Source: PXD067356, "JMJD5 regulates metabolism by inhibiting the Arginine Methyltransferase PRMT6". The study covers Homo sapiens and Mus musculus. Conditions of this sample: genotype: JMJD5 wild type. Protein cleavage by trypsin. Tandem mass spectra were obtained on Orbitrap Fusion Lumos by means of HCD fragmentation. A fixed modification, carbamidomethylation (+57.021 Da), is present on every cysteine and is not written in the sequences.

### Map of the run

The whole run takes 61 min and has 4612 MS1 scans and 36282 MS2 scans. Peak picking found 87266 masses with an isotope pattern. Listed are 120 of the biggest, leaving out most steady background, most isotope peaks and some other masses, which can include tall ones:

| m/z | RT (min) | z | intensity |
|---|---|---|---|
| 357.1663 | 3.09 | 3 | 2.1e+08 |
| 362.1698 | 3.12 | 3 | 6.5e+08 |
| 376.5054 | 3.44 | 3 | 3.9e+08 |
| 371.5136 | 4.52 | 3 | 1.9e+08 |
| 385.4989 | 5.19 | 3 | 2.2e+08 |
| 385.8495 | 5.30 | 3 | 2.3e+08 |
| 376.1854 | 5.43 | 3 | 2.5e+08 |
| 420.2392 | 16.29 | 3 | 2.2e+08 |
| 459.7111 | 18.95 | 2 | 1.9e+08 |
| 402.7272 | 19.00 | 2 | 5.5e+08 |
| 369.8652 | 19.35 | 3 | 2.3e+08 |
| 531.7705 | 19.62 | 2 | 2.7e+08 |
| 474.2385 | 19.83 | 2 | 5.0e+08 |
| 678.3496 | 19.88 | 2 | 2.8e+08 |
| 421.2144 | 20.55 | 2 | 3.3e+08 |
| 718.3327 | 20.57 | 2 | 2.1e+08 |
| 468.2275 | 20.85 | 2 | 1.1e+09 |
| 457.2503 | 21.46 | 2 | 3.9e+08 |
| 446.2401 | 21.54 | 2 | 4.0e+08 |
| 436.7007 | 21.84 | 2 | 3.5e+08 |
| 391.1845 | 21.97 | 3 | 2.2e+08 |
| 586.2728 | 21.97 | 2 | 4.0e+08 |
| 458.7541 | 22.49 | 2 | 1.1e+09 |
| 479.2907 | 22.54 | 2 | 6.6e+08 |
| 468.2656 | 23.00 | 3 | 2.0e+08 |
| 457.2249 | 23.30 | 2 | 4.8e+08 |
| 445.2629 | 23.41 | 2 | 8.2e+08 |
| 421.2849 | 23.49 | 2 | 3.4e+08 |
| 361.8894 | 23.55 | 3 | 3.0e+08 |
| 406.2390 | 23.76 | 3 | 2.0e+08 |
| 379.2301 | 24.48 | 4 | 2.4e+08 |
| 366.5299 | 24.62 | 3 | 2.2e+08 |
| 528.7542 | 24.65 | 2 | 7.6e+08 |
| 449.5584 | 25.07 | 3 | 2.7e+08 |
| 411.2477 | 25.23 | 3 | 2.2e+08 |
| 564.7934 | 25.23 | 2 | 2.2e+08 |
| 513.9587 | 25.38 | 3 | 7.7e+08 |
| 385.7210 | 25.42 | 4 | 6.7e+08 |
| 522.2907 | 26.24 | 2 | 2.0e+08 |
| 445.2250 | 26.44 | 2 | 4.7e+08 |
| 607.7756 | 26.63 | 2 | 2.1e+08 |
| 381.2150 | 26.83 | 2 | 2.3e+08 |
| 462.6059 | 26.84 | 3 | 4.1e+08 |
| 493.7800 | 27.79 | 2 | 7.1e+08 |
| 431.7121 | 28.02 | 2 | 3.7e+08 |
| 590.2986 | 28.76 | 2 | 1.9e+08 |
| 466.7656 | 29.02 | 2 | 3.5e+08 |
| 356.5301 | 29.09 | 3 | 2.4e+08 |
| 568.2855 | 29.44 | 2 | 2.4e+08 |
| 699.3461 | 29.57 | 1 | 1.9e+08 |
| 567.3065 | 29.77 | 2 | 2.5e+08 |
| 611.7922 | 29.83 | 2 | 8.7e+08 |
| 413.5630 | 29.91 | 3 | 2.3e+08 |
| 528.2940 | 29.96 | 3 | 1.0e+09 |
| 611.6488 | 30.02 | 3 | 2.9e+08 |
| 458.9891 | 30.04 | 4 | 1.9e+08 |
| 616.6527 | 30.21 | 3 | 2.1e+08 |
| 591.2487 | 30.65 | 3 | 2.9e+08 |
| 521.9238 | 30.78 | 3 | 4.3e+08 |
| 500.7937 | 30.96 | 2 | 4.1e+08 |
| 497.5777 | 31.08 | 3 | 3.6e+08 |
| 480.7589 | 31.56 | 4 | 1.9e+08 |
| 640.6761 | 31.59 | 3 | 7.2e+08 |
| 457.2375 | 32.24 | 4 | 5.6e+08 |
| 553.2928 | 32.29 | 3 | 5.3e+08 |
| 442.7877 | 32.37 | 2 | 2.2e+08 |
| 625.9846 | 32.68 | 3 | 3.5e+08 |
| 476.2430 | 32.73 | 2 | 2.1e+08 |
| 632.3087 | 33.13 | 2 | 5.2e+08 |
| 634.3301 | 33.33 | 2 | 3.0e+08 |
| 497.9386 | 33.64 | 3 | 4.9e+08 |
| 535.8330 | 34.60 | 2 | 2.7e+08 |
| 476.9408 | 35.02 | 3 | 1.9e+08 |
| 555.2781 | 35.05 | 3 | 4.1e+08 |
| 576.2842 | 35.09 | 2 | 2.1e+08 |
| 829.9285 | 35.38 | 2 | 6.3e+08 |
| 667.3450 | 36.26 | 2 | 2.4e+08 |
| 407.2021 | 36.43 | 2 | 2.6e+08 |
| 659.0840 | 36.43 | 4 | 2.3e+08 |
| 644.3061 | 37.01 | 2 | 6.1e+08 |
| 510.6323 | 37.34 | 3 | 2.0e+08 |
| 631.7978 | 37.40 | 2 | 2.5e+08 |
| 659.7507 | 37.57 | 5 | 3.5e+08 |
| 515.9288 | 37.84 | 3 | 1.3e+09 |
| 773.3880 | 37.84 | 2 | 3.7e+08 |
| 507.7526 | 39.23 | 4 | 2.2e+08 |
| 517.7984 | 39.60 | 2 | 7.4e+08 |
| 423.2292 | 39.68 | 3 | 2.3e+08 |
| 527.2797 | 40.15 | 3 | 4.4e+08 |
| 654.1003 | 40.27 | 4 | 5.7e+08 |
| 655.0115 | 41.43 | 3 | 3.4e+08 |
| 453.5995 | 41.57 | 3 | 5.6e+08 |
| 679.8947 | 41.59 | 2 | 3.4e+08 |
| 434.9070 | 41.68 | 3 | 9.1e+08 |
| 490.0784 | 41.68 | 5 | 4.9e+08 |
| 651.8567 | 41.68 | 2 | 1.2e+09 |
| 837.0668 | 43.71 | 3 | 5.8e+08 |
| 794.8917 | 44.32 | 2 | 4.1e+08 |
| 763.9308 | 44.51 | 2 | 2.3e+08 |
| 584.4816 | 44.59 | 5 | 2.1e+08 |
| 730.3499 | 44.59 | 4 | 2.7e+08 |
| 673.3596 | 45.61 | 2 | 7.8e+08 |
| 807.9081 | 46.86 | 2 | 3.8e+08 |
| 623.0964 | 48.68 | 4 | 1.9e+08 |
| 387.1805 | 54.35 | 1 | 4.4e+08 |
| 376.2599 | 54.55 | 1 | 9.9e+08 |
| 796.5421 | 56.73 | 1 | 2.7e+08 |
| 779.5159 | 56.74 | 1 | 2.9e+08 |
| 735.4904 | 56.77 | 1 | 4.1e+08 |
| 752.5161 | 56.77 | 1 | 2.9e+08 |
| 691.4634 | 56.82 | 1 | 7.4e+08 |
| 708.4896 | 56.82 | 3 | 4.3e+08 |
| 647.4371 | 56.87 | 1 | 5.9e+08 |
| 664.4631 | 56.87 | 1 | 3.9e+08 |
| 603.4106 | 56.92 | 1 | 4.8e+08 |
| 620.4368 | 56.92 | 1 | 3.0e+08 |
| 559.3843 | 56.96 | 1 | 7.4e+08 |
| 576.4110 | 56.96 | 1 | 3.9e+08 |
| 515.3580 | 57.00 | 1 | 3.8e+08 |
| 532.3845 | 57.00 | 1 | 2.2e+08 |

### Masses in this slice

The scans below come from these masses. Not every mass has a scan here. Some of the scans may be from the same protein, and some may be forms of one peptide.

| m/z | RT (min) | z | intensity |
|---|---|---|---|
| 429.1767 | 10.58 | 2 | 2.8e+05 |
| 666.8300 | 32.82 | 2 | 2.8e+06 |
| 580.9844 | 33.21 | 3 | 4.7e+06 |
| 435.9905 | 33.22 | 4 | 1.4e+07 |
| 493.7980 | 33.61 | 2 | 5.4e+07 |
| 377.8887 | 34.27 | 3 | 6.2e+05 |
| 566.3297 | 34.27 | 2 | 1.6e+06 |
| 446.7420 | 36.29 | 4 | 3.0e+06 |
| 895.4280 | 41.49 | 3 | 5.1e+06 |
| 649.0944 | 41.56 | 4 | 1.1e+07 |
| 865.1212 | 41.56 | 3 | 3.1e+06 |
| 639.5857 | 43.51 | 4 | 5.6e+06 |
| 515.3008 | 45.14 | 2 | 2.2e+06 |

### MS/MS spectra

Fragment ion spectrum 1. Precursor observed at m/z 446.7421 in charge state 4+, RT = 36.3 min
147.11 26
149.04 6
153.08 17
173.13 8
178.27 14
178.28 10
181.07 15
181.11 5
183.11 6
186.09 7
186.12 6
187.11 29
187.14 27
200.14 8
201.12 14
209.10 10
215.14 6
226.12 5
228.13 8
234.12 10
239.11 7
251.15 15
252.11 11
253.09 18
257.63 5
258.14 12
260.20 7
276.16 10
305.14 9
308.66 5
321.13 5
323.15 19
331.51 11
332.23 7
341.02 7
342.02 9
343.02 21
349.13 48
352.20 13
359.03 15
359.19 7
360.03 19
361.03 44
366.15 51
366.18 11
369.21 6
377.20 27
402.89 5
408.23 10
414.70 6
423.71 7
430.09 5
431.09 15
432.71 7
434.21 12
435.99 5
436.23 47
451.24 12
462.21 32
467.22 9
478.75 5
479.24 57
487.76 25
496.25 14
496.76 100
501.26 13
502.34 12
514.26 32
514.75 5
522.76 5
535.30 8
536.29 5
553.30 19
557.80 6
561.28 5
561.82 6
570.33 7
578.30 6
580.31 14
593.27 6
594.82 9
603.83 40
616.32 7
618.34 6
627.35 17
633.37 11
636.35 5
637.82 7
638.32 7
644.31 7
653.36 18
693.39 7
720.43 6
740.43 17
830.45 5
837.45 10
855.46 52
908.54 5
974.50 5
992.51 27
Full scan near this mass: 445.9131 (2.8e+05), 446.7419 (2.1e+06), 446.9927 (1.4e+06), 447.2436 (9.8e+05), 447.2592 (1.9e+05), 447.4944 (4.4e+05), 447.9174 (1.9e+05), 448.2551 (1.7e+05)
Proposed peptide: (+43.01)-HANIVTLHDIIHTEK
Assignment confidence: 85%
Protein: Cyclin-dependent kinase 16 (CDK16, Q00536)
Marked peaks:
147.11,y1
276.16,y2
377.20,y3
514.26,y4
257.63,y4²⁺
627.35,y5
740.43,y6
855.46,y7
992.51,y8
496.76,y8²⁺
331.51,y8³⁺
553.30,y9²⁺
369.21,y9³⁺
603.83,y10²⁺
402.89,y10³⁺
653.36,y11²⁺
535.30,y14³⁺
181.07,b1
252.11,b2
366.15,b3
479.24,b4
578.30,b5
522.76,b9²⁺
258.14,y2-H2O
359.19,y3-H2O
496.25,y4-H2O
837.45,y7-H2O
974.50,y8-H2O
487.76,y8-H2O²⁺
594.82,y10-H2O²⁺
349.13,b3-NH3
462.21,b4-NH3
561.28,b5-NH3
153.08,a1
451.24,a4
173.13,internal VT-CO
183.11,internal VT-H2O
186.09,internal AN
187.14,internal TL-CO
200.14,internal NI-CO
201.12,internal VT
215.14,internal TL
228.13,internal NI
239.11,internal HT
251.15,internal LH
253.09,internal HD
352.20,internal TLH
366.18,internal LHD
467.22,internal TLHD

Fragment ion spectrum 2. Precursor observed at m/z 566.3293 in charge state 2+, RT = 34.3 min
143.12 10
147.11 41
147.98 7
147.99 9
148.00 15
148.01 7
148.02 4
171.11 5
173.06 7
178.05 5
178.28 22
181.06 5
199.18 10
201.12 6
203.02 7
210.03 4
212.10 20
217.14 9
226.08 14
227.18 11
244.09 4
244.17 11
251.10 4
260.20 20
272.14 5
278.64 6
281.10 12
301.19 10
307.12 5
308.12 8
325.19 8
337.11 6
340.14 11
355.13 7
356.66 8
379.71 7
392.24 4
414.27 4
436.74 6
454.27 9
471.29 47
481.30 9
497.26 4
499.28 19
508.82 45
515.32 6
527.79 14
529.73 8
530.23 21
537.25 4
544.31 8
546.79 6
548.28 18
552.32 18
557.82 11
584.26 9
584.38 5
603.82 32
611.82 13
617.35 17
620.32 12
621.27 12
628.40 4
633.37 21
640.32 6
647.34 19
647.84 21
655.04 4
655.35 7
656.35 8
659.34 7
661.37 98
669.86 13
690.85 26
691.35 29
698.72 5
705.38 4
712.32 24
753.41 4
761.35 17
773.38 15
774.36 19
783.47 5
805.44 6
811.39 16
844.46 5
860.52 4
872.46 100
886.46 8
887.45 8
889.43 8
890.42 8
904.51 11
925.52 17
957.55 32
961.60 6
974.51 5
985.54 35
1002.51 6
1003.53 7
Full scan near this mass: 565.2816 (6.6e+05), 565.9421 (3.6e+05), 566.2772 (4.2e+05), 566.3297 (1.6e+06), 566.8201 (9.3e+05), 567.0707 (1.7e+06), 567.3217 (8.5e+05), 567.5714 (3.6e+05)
Proposed peptide: DRYLIPNIK
Assignment confidence: 99%
Protein: DmX-like protein 2 (DMXL2, Q8TDJ6)
Marked peaks:
147.11,y1
260.20,y2
471.29,y4
584.38,y5
860.52,y7
508.82,y8²⁺
272.14,b2
548.28,b4
661.37,b5
379.71,b6²⁺
872.46,b7
436.74,b7²⁺
985.54,b8
454.27,y4-NH3
633.37,a5
844.46,a7
957.55,a8
557.82,parent-NH3²⁺
325.19,internal IPN

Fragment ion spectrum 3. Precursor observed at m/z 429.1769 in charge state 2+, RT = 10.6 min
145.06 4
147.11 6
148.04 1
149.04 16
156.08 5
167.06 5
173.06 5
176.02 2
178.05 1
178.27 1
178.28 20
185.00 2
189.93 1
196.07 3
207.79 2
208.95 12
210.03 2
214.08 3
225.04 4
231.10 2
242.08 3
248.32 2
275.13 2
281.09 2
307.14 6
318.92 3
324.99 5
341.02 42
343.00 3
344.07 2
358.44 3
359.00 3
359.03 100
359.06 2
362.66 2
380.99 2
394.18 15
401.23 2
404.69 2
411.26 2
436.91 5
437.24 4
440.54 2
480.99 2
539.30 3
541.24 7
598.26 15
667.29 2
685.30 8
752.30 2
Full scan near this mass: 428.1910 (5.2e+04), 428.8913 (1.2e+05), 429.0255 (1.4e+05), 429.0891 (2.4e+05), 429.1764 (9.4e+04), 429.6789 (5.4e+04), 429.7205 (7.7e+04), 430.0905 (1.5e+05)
Proposed peptide: DGSGFSCK
Assignment confidence: 99%
Protein: DmX-like protein 2 (DMXL2, Q8TDJ6)
Marked peaks:
147.11,y1
307.14,y2
394.18,y3
541.24,y4
598.26,y5
685.30,y6
173.06,b2
667.29,y6-H2O
362.66,y7-H2O²⁺
242.08,b3-H2O
145.06,a2

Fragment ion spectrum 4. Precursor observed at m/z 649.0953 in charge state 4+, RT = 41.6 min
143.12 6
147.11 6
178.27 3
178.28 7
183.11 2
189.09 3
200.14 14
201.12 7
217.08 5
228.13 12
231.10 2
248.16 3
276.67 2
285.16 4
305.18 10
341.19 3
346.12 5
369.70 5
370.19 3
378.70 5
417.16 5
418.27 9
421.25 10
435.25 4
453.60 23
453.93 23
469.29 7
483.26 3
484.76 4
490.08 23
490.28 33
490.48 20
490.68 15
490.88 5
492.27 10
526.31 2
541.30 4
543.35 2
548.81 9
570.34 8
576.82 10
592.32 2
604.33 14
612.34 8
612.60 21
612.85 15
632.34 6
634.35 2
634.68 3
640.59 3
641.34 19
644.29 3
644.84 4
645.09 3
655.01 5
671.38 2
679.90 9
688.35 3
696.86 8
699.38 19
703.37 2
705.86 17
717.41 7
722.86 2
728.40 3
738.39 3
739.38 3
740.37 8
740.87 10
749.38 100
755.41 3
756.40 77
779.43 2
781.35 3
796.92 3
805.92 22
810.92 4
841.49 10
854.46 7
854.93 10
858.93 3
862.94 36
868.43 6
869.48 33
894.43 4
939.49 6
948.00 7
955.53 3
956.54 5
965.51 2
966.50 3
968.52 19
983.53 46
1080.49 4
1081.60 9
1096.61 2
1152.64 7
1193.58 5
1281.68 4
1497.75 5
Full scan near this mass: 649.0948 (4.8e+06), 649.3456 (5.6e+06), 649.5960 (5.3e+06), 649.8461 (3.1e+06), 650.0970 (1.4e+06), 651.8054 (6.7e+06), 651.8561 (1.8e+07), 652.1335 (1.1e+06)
Proposed peptide: IRAQTEGINISEEALNHLGEIGTK
Assignment confidence: 99%
Protein: RuvB-like 1 (RUVBL1, Q9Y265)
Marked peaks:
147.11,y1
248.16,y2
305.18,y3
418.27,y4
604.33,y6
717.41,y7
968.52,y9
484.76,y9²⁺
1081.60,y10
541.30,y10²⁺
1152.64,y11
576.82,y11²⁺
1281.68,y12
641.34,y12²⁺
705.86,y13²⁺
1497.75,y14
749.38,y14²⁺
805.92,y15²⁺
862.94,y16²⁺
948.00,y18²⁺
632.34,y18³⁺
469.29,b4
570.34,b5
699.38,b6
756.40,b7
378.70,b7²⁺
869.48,b8
435.25,b8²⁺
983.53,b9
492.27,b9²⁺
1096.61,b10
548.81,b10²⁺
592.32,b11²⁺
201.12,y4-NH3²⁺
696.86,y13-H2O²⁺
740.37,y14-H2O²⁺
740.87,y14-NH3²⁺
796.92,y15-H2O²⁺
939.49,y18-NH3²⁺
276.67,b5-H2O²⁺
341.19,b6-H2O²⁺
738.39,b7-H2O
739.38,b7-NH3
369.70,b7-H2O²⁺
370.19,b7-NH3²⁺
965.51,b9-H2O
966.50,b9-NH3
483.26,b9-H2O²⁺
671.38,a6
728.40,a7
841.49,a8
955.53,a9
644.84,parent-NH3⁴⁺
189.09,internal SE-CO
200.14,internal IN-CO
217.08,internal SE
228.13,internal IN
231.10,internal TE
285.16,internal GIN
346.12,internal SEE
417.16,internal SEEA
645.09,parent-NH3⁴⁺ isotope

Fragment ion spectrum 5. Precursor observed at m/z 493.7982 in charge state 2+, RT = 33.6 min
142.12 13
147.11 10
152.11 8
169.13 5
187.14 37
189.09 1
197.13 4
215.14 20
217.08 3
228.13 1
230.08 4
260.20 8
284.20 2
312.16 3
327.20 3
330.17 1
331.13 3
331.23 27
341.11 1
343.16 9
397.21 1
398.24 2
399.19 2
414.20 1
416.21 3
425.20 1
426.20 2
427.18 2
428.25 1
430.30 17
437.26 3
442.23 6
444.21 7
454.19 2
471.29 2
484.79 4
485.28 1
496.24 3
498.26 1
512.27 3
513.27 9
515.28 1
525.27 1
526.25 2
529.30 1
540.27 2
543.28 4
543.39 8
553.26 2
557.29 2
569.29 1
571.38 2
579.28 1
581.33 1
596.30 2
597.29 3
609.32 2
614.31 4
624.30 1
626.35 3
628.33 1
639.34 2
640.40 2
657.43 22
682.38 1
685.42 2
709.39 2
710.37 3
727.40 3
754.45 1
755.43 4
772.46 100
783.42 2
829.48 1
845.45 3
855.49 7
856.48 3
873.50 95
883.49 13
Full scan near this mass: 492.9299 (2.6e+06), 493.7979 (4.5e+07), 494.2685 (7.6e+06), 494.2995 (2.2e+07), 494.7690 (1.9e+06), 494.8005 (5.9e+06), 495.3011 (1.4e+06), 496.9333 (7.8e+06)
Proposed peptide: LTDNLVALK
Assignment confidence: 99%
Protein: Cyclin-dependent kinase 16 (CDK16, Q00536)
Marked peaks:
147.11,y1
260.20,y2
331.23,y3
430.30,y4
543.39,y5
657.43,y6
772.46,y7
873.50,y8
437.26,y8²⁺
215.14,b2
330.17,b3
444.21,b4
557.29,b5
727.40,b7
640.40,y6-NH3
754.45,y7-H2O
755.43,y7-NH3
855.49,y8-H2O
856.48,y8-NH3
428.25,y8-H2O²⁺
197.13,b2-H2O
312.16,b3-H2O
426.20,b4-H2O
427.18,b4-NH3
540.27,b5-NH3
639.34,b6-NH3
709.39,b7-H2O
710.37,b7-NH3
187.14,a2
416.21,a4
529.30,a5
484.79,parent-H2O²⁺
189.09,internal TD-CO
217.08,internal TD
228.13,internal NL
230.08,internal DN
284.20,internal LVA
327.20,internal NLV
331.13,internal TDN
343.16,internal DNL
398.24,internal NLVA
442.23,internal DNLV

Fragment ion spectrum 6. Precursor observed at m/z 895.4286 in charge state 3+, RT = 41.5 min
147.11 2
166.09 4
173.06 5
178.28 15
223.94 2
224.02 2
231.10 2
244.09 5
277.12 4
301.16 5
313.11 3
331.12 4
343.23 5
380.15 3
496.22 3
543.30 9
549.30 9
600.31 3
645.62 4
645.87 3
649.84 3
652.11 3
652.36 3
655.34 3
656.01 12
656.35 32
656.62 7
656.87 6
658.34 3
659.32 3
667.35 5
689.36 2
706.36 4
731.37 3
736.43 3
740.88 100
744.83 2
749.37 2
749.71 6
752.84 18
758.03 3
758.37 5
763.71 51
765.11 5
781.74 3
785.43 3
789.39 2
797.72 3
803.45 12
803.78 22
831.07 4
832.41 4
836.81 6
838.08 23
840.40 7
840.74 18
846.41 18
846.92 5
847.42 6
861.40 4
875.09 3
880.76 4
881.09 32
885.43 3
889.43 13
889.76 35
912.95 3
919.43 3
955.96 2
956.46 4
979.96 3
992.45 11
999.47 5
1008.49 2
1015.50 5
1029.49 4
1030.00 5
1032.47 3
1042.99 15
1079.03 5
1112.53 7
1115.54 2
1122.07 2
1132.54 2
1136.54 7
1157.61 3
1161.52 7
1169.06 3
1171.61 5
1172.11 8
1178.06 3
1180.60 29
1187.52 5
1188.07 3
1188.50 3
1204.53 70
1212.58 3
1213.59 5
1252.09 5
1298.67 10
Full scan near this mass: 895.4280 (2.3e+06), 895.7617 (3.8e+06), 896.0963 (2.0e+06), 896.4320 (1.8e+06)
Proposed peptide: (+43.01)-EASLRSSSMPDSGRPAFRVVDTEF
Assignment confidence: 40%
Protein: Cyclin-dependent kinase 16 (CDK16, Q00536), if the peptide is right
Marked peaks:
166.09,y1
1180.60,y10
740.88,y13²⁺
846.92,y15²⁺
955.96,y17²⁺
999.47,y18²⁺
1042.99,y19²⁺
838.08,y23³⁺
173.06,b1
244.09,b2
331.12,b3
600.31,b5
861.40,b8
992.45,b9
1204.53,b11
752.84,b14²⁺
277.12,y2-H2O
789.39,y14-H2O²⁺
1112.53,y20-NH3²⁺
1169.06,y21-NH3²⁺
1212.58,y22-NH3²⁺
313.11,b3-H2O
979.96,b18-NH3²⁺
1029.49,b19-NH3²⁺
1079.03,b20-NH3²⁺
1136.54,b21-NH3²⁺
889.43,parent-H2O³⁺
889.76,parent-NH3³⁺
231.10,internal TE
301.16,internal SGR
847.42,y15²⁺ isotope
956.46,y17²⁺ isotope
1030.00,b19-NH3²⁺ isotope

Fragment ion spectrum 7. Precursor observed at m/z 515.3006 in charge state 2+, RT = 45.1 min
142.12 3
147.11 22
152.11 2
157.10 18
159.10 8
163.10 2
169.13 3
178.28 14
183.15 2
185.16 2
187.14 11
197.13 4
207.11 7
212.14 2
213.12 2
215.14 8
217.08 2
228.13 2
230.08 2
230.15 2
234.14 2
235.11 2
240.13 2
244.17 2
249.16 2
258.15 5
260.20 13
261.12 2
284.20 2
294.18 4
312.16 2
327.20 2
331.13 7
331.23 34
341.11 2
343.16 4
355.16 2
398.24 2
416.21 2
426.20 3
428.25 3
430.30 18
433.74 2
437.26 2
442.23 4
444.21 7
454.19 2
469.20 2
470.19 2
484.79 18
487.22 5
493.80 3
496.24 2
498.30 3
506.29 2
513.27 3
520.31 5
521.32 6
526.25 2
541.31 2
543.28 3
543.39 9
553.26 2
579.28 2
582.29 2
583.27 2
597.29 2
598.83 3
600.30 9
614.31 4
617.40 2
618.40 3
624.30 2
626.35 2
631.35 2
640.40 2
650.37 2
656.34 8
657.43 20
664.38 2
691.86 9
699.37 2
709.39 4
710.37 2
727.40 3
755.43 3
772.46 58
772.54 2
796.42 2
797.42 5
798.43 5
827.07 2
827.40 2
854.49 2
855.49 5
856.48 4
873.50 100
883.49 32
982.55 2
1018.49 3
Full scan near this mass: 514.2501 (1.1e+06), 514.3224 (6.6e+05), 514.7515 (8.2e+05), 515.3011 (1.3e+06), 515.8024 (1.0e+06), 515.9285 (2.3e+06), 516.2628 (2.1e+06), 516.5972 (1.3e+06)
Relative to scan 5, the neutral mass is about 43.00 Da heavier. Shared peaks include scan 5's y2, y3, y4, y5, y6, y7, y8 and y8²⁺. Moved by the same mass: scan 5's b2 to 258.15, b4 to 487.22, b5 to 600.30.
Proposed peptide: (+43.01)-LTDNLVALK
Assignment confidence: 65%
Protein: Cyclin-dependent kinase 16 (CDK16, Q00536), if the peptide is right
Marked peaks:
147.11,y1
260.20,y2
331.23,y3
430.30,y4
543.39,y5
657.43,y6
772.46,y7
873.50,y8
437.26,y8²⁺
157.10,b1
258.15,b2
487.22,b4
600.30,b5
699.37,b6
883.49,b8
640.40,y6-NH3
755.43,y7-NH3
855.49,y8-H2O
856.48,y8-NH3
428.25,y8-H2O²⁺
240.13,b2-H2O
355.16,b3-H2O
469.20,b4-H2O
470.19,b4-NH3
582.29,b5-H2O
583.27,b5-NH3
230.15,a2
506.29,parent-H2O²⁺
217.08,internal TD
228.13,internal NL
230.08,internal DN
284.20,internal LVA
327.20,internal NLV
331.13,internal TDN
343.16,internal DNL
398.24,internal NLVA
442.23,internal DNLV
444.21,internal TDNL

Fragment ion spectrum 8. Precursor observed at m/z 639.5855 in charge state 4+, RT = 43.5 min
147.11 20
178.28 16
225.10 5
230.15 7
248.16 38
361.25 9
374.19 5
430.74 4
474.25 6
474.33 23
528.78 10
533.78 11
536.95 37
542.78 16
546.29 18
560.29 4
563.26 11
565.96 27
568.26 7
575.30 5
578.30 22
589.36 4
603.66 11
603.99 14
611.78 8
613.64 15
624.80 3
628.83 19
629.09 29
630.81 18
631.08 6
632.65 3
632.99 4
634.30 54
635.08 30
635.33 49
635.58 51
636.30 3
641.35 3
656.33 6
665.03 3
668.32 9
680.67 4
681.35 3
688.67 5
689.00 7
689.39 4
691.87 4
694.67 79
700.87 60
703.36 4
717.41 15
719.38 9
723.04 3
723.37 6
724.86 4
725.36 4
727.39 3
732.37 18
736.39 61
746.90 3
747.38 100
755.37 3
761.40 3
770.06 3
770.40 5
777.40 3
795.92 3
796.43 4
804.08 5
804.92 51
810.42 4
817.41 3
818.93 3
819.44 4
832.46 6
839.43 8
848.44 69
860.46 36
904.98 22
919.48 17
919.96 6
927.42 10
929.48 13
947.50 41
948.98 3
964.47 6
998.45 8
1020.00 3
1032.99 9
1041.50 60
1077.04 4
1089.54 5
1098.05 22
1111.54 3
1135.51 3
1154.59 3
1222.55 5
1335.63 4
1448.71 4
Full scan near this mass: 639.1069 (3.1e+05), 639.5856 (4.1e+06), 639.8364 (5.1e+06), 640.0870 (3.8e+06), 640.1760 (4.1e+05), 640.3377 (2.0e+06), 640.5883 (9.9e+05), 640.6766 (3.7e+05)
Proposed peptide: (+43.01)-YRAEALLSHAPRLDSDGADLLTK
Assignment confidence: 30%
Protein: Cyclin-dependent kinase 16 (CDK16, Q00536), if the peptide is right
Marked peaks:
147.11,y1
248.16,y2
361.25,y3
474.33,y4
589.36,y5
717.41,y7
919.48,y9
700.87,y13²⁺
736.39,y14²⁺
804.92,y15²⁺
536.95,y15³⁺
848.44,y16²⁺
565.96,y16³⁺
904.98,y17²⁺
603.66,y17³⁺
641.35,y18³⁺
665.03,y19³⁺
563.26,b4
634.30,b5
747.38,b6
374.19,b6²⁺
860.46,b7
430.74,b7²⁺
947.50,b8
474.25,b8²⁺
542.78,b9²⁺
578.30,b10²⁺
818.93,b14²⁺
546.29,b14³⁺
575.30,b15³⁺
919.96,b16²⁺
613.64,b16³⁺
632.65,b17³⁺
656.33,b18³⁺
1041.50,b19²⁺
694.67,b19³⁺
1098.05,b20²⁺
732.37,b20³⁺
1154.59,b21²⁺
770.06,b21³⁺
230.15,y2-H2O
691.87,y13-H2O²⁺
727.39,y14-H2O²⁺
795.92,y15-H2O²⁺
839.43,y16-H2O²⁺
929.48,b8-H2O
533.78,b9-H2O²⁺
810.42,b14-NH3²⁺
1032.99,b19-NH3²⁺
1089.54,b20-NH3²⁺
719.38,a6
635.08,parent-H2O⁴⁺
635.33,parent-NH3⁴⁺
225.10,internal SH
603.99,y17³⁺ isotope
632.99,b17³⁺ isotope
635.58,parent-NH3⁴⁺ isotope
770.40,b21³⁺ isotope
796.43,y15-H2O²⁺ isotope
819.44,b14²⁺ isotope

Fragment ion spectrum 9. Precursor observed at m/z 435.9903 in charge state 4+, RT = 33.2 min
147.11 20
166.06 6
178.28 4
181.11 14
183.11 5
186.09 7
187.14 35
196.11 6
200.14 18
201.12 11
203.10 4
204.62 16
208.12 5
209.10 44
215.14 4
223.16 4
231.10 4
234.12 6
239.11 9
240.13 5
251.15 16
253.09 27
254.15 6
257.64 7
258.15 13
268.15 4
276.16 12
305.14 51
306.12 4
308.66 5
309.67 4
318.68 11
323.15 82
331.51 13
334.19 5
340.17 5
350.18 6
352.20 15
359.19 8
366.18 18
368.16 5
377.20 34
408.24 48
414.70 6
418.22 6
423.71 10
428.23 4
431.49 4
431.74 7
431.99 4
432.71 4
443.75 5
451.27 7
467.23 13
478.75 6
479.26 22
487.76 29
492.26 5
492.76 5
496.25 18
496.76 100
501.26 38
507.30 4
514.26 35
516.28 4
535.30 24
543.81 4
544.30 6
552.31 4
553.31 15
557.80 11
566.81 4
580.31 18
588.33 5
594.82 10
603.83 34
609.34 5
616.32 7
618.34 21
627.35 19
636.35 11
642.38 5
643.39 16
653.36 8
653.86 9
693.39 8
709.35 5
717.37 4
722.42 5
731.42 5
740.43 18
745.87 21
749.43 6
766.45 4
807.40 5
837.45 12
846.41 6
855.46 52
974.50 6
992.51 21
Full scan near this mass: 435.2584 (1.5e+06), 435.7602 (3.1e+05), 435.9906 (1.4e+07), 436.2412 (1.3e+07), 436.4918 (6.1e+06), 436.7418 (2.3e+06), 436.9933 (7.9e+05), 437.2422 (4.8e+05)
Against scan 1, the neutral mass is about 43.01 Da lighter. Recurring here: that scan's y6, y7, y8, y8²⁺, y8³⁺, y9²⁺, y10²⁺ and y11²⁺. Shifted by that mass, divided by the ion's charge: scan 1's b2 to 209.10, b3 to 323.15, b5 to 535.30, b9²⁺ to 501.26.
Proposed peptide: HANIVTLHDIIHTEK
Assignment confidence: 99%
Protein: Cyclin-dependent kinase 16 (CDK16, Q00536)
Marked peaks:
147.11,y1
276.16,y2
377.20,y3
514.26,y4
257.64,y4²⁺
627.35,y5
740.43,y6
855.46,y7
428.23,y7²⁺
992.51,y8
496.76,y8²⁺
331.51,y8³⁺
553.31,y9²⁺
603.83,y10²⁺
653.36,y11²⁺
209.10,b2
323.15,b3
535.30,b5
268.15,b5²⁺
636.35,b6
318.68,b6²⁺
749.43,b7
443.75,b8²⁺
501.26,b9²⁺
557.80,b10²⁺
258.15,y2-H2O
359.19,y3-H2O
496.25,y4-H2O
609.34,y5-H2O
722.42,y6-H2O
837.45,y7-H2O
974.50,y8-H2O
487.76,y8-H2O²⁺
544.30,y9-H2O²⁺
594.82,y10-H2O²⁺
305.14,b3-H2O
306.12,b3-NH3
418.22,b4-H2O
618.34,b6-H2O
309.67,b6-H2O²⁺
731.42,b7-H2O
492.26,b9-H2O²⁺
181.11,a2
507.30,a5
431.49,parent-H2O⁴⁺
431.74,parent-NH3⁴⁺
183.11,internal VT-H2O
186.09,internal AN
187.14,internal TL-CO
201.12,internal VT
203.10,internal TE-CO
215.14,internal TL
223.16,internal LH-CO
231.10,internal TE
239.11,internal HT
251.15,internal LH
253.09,internal HD
334.19,internal TLH-H2O
352.20,internal TLH
366.18,internal LHD
368.16,internal HTE
451.27,internal VTLH
467.23,internal TLHD
479.26,internal LHDI
431.99,parent-NH3⁴⁺ isotope
492.76,b9-H2O²⁺ isotope
653.86,y11²⁺ isotope

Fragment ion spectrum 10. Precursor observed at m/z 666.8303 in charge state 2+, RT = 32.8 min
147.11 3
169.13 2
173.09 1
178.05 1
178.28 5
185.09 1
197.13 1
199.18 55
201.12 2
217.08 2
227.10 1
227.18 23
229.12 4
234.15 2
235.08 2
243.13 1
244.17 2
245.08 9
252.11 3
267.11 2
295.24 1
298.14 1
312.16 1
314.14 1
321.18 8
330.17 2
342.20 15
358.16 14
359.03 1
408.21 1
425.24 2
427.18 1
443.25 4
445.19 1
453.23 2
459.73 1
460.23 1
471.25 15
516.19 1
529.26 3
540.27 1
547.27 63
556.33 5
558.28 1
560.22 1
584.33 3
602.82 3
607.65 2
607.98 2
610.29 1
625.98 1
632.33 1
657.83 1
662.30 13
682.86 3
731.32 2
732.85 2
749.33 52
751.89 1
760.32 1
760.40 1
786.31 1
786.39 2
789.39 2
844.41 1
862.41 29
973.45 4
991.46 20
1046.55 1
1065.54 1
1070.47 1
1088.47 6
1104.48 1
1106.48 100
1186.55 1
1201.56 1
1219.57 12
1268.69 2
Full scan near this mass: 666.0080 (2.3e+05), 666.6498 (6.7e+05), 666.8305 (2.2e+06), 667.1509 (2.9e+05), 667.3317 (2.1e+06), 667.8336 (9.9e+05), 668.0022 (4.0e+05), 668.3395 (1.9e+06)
Proposed peptide: LLDELSDPESSK
Assignment confidence: 99%
Protein: DmX-like protein 2 (DMXL2, Q8TDJ6)
Marked peaks:
147.11,y1
234.15,y2
321.18,y3
547.27,y5
662.30,y6
749.33,y7
862.41,y8
991.46,y9
1106.48,y10
1219.57,y11
610.29,y11²⁺
227.18,b2
342.20,b3
471.25,b4
584.33,b5
786.39,b7
1186.55,b11
529.26,y5-H2O
731.32,y7-H2O
844.41,y8-H2O
973.45,y9-H2O
1088.47,y10-H2O
1201.56,y11-H2O
453.23,b4-H2O
199.18,a2
443.25,a4
556.33,a5
657.83,parent-H2O²⁺
201.12,internal LS
217.08,internal ES
227.10,internal PE
229.12,internal LD
243.13,internal EL
245.08,internal DE
312.16,internal ELS-H2O
314.14,internal PES
330.17,internal ELS
358.16,internal LDE
445.19,internal DELS

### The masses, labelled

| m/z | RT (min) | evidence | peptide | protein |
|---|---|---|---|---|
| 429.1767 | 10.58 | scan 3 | DGSGFSCK | DMXL2 |
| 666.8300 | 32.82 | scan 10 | LLDELSDPESSK | DMXL2 |
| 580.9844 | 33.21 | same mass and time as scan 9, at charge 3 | HANIVTLHDIIHTEK | CDK16 |
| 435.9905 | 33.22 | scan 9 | HANIVTLHDIIHTEK | CDK16 |
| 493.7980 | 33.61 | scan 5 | LTDNLVALK | CDK16 |
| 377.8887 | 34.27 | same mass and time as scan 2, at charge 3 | DRYLIPNIK | DMXL2 |
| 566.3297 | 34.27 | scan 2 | DRYLIPNIK | DMXL2 |
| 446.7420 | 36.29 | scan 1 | (+43.01)-HANIVTLHDIIHTEK | CDK16 |
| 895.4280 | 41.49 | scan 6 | (+43.01)-EASLRSSSMPDSGRPAFRVVDTEF (only a guess) | CDK16, if the peptide is right |
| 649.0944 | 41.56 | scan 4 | IRAQTEGINISEEALNHLGEIGTK | RUVBL1 |
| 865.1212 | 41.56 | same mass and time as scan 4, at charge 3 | IRAQTEGINISEEALNHLGEIGTK | RUVBL1 |
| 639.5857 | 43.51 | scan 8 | (+43.01)-YRAEALLSHAPRLDSDGADLLTK (only a guess) | CDK16, if the peptide is right |
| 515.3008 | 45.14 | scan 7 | (+43.01)-LTDNLVALK (uncertain) | CDK16, if the peptide is right |

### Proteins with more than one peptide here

- Scans 1, 5 and 9: 2 peptides of Cyclin-dependent kinase 16 (CDK16, Q00536). These scans cover residues 186-194 and 220-234 of its 496 residues. Scans 6, 7 and 8 may belong here too.
- Scans 2, 3 and 10: 3 peptides of DmX-like protein 2 (DMXL2, Q8TDJ6). These scans cover residues 802-813, 1158-1166 and 1782-1789 of its 3036 residues.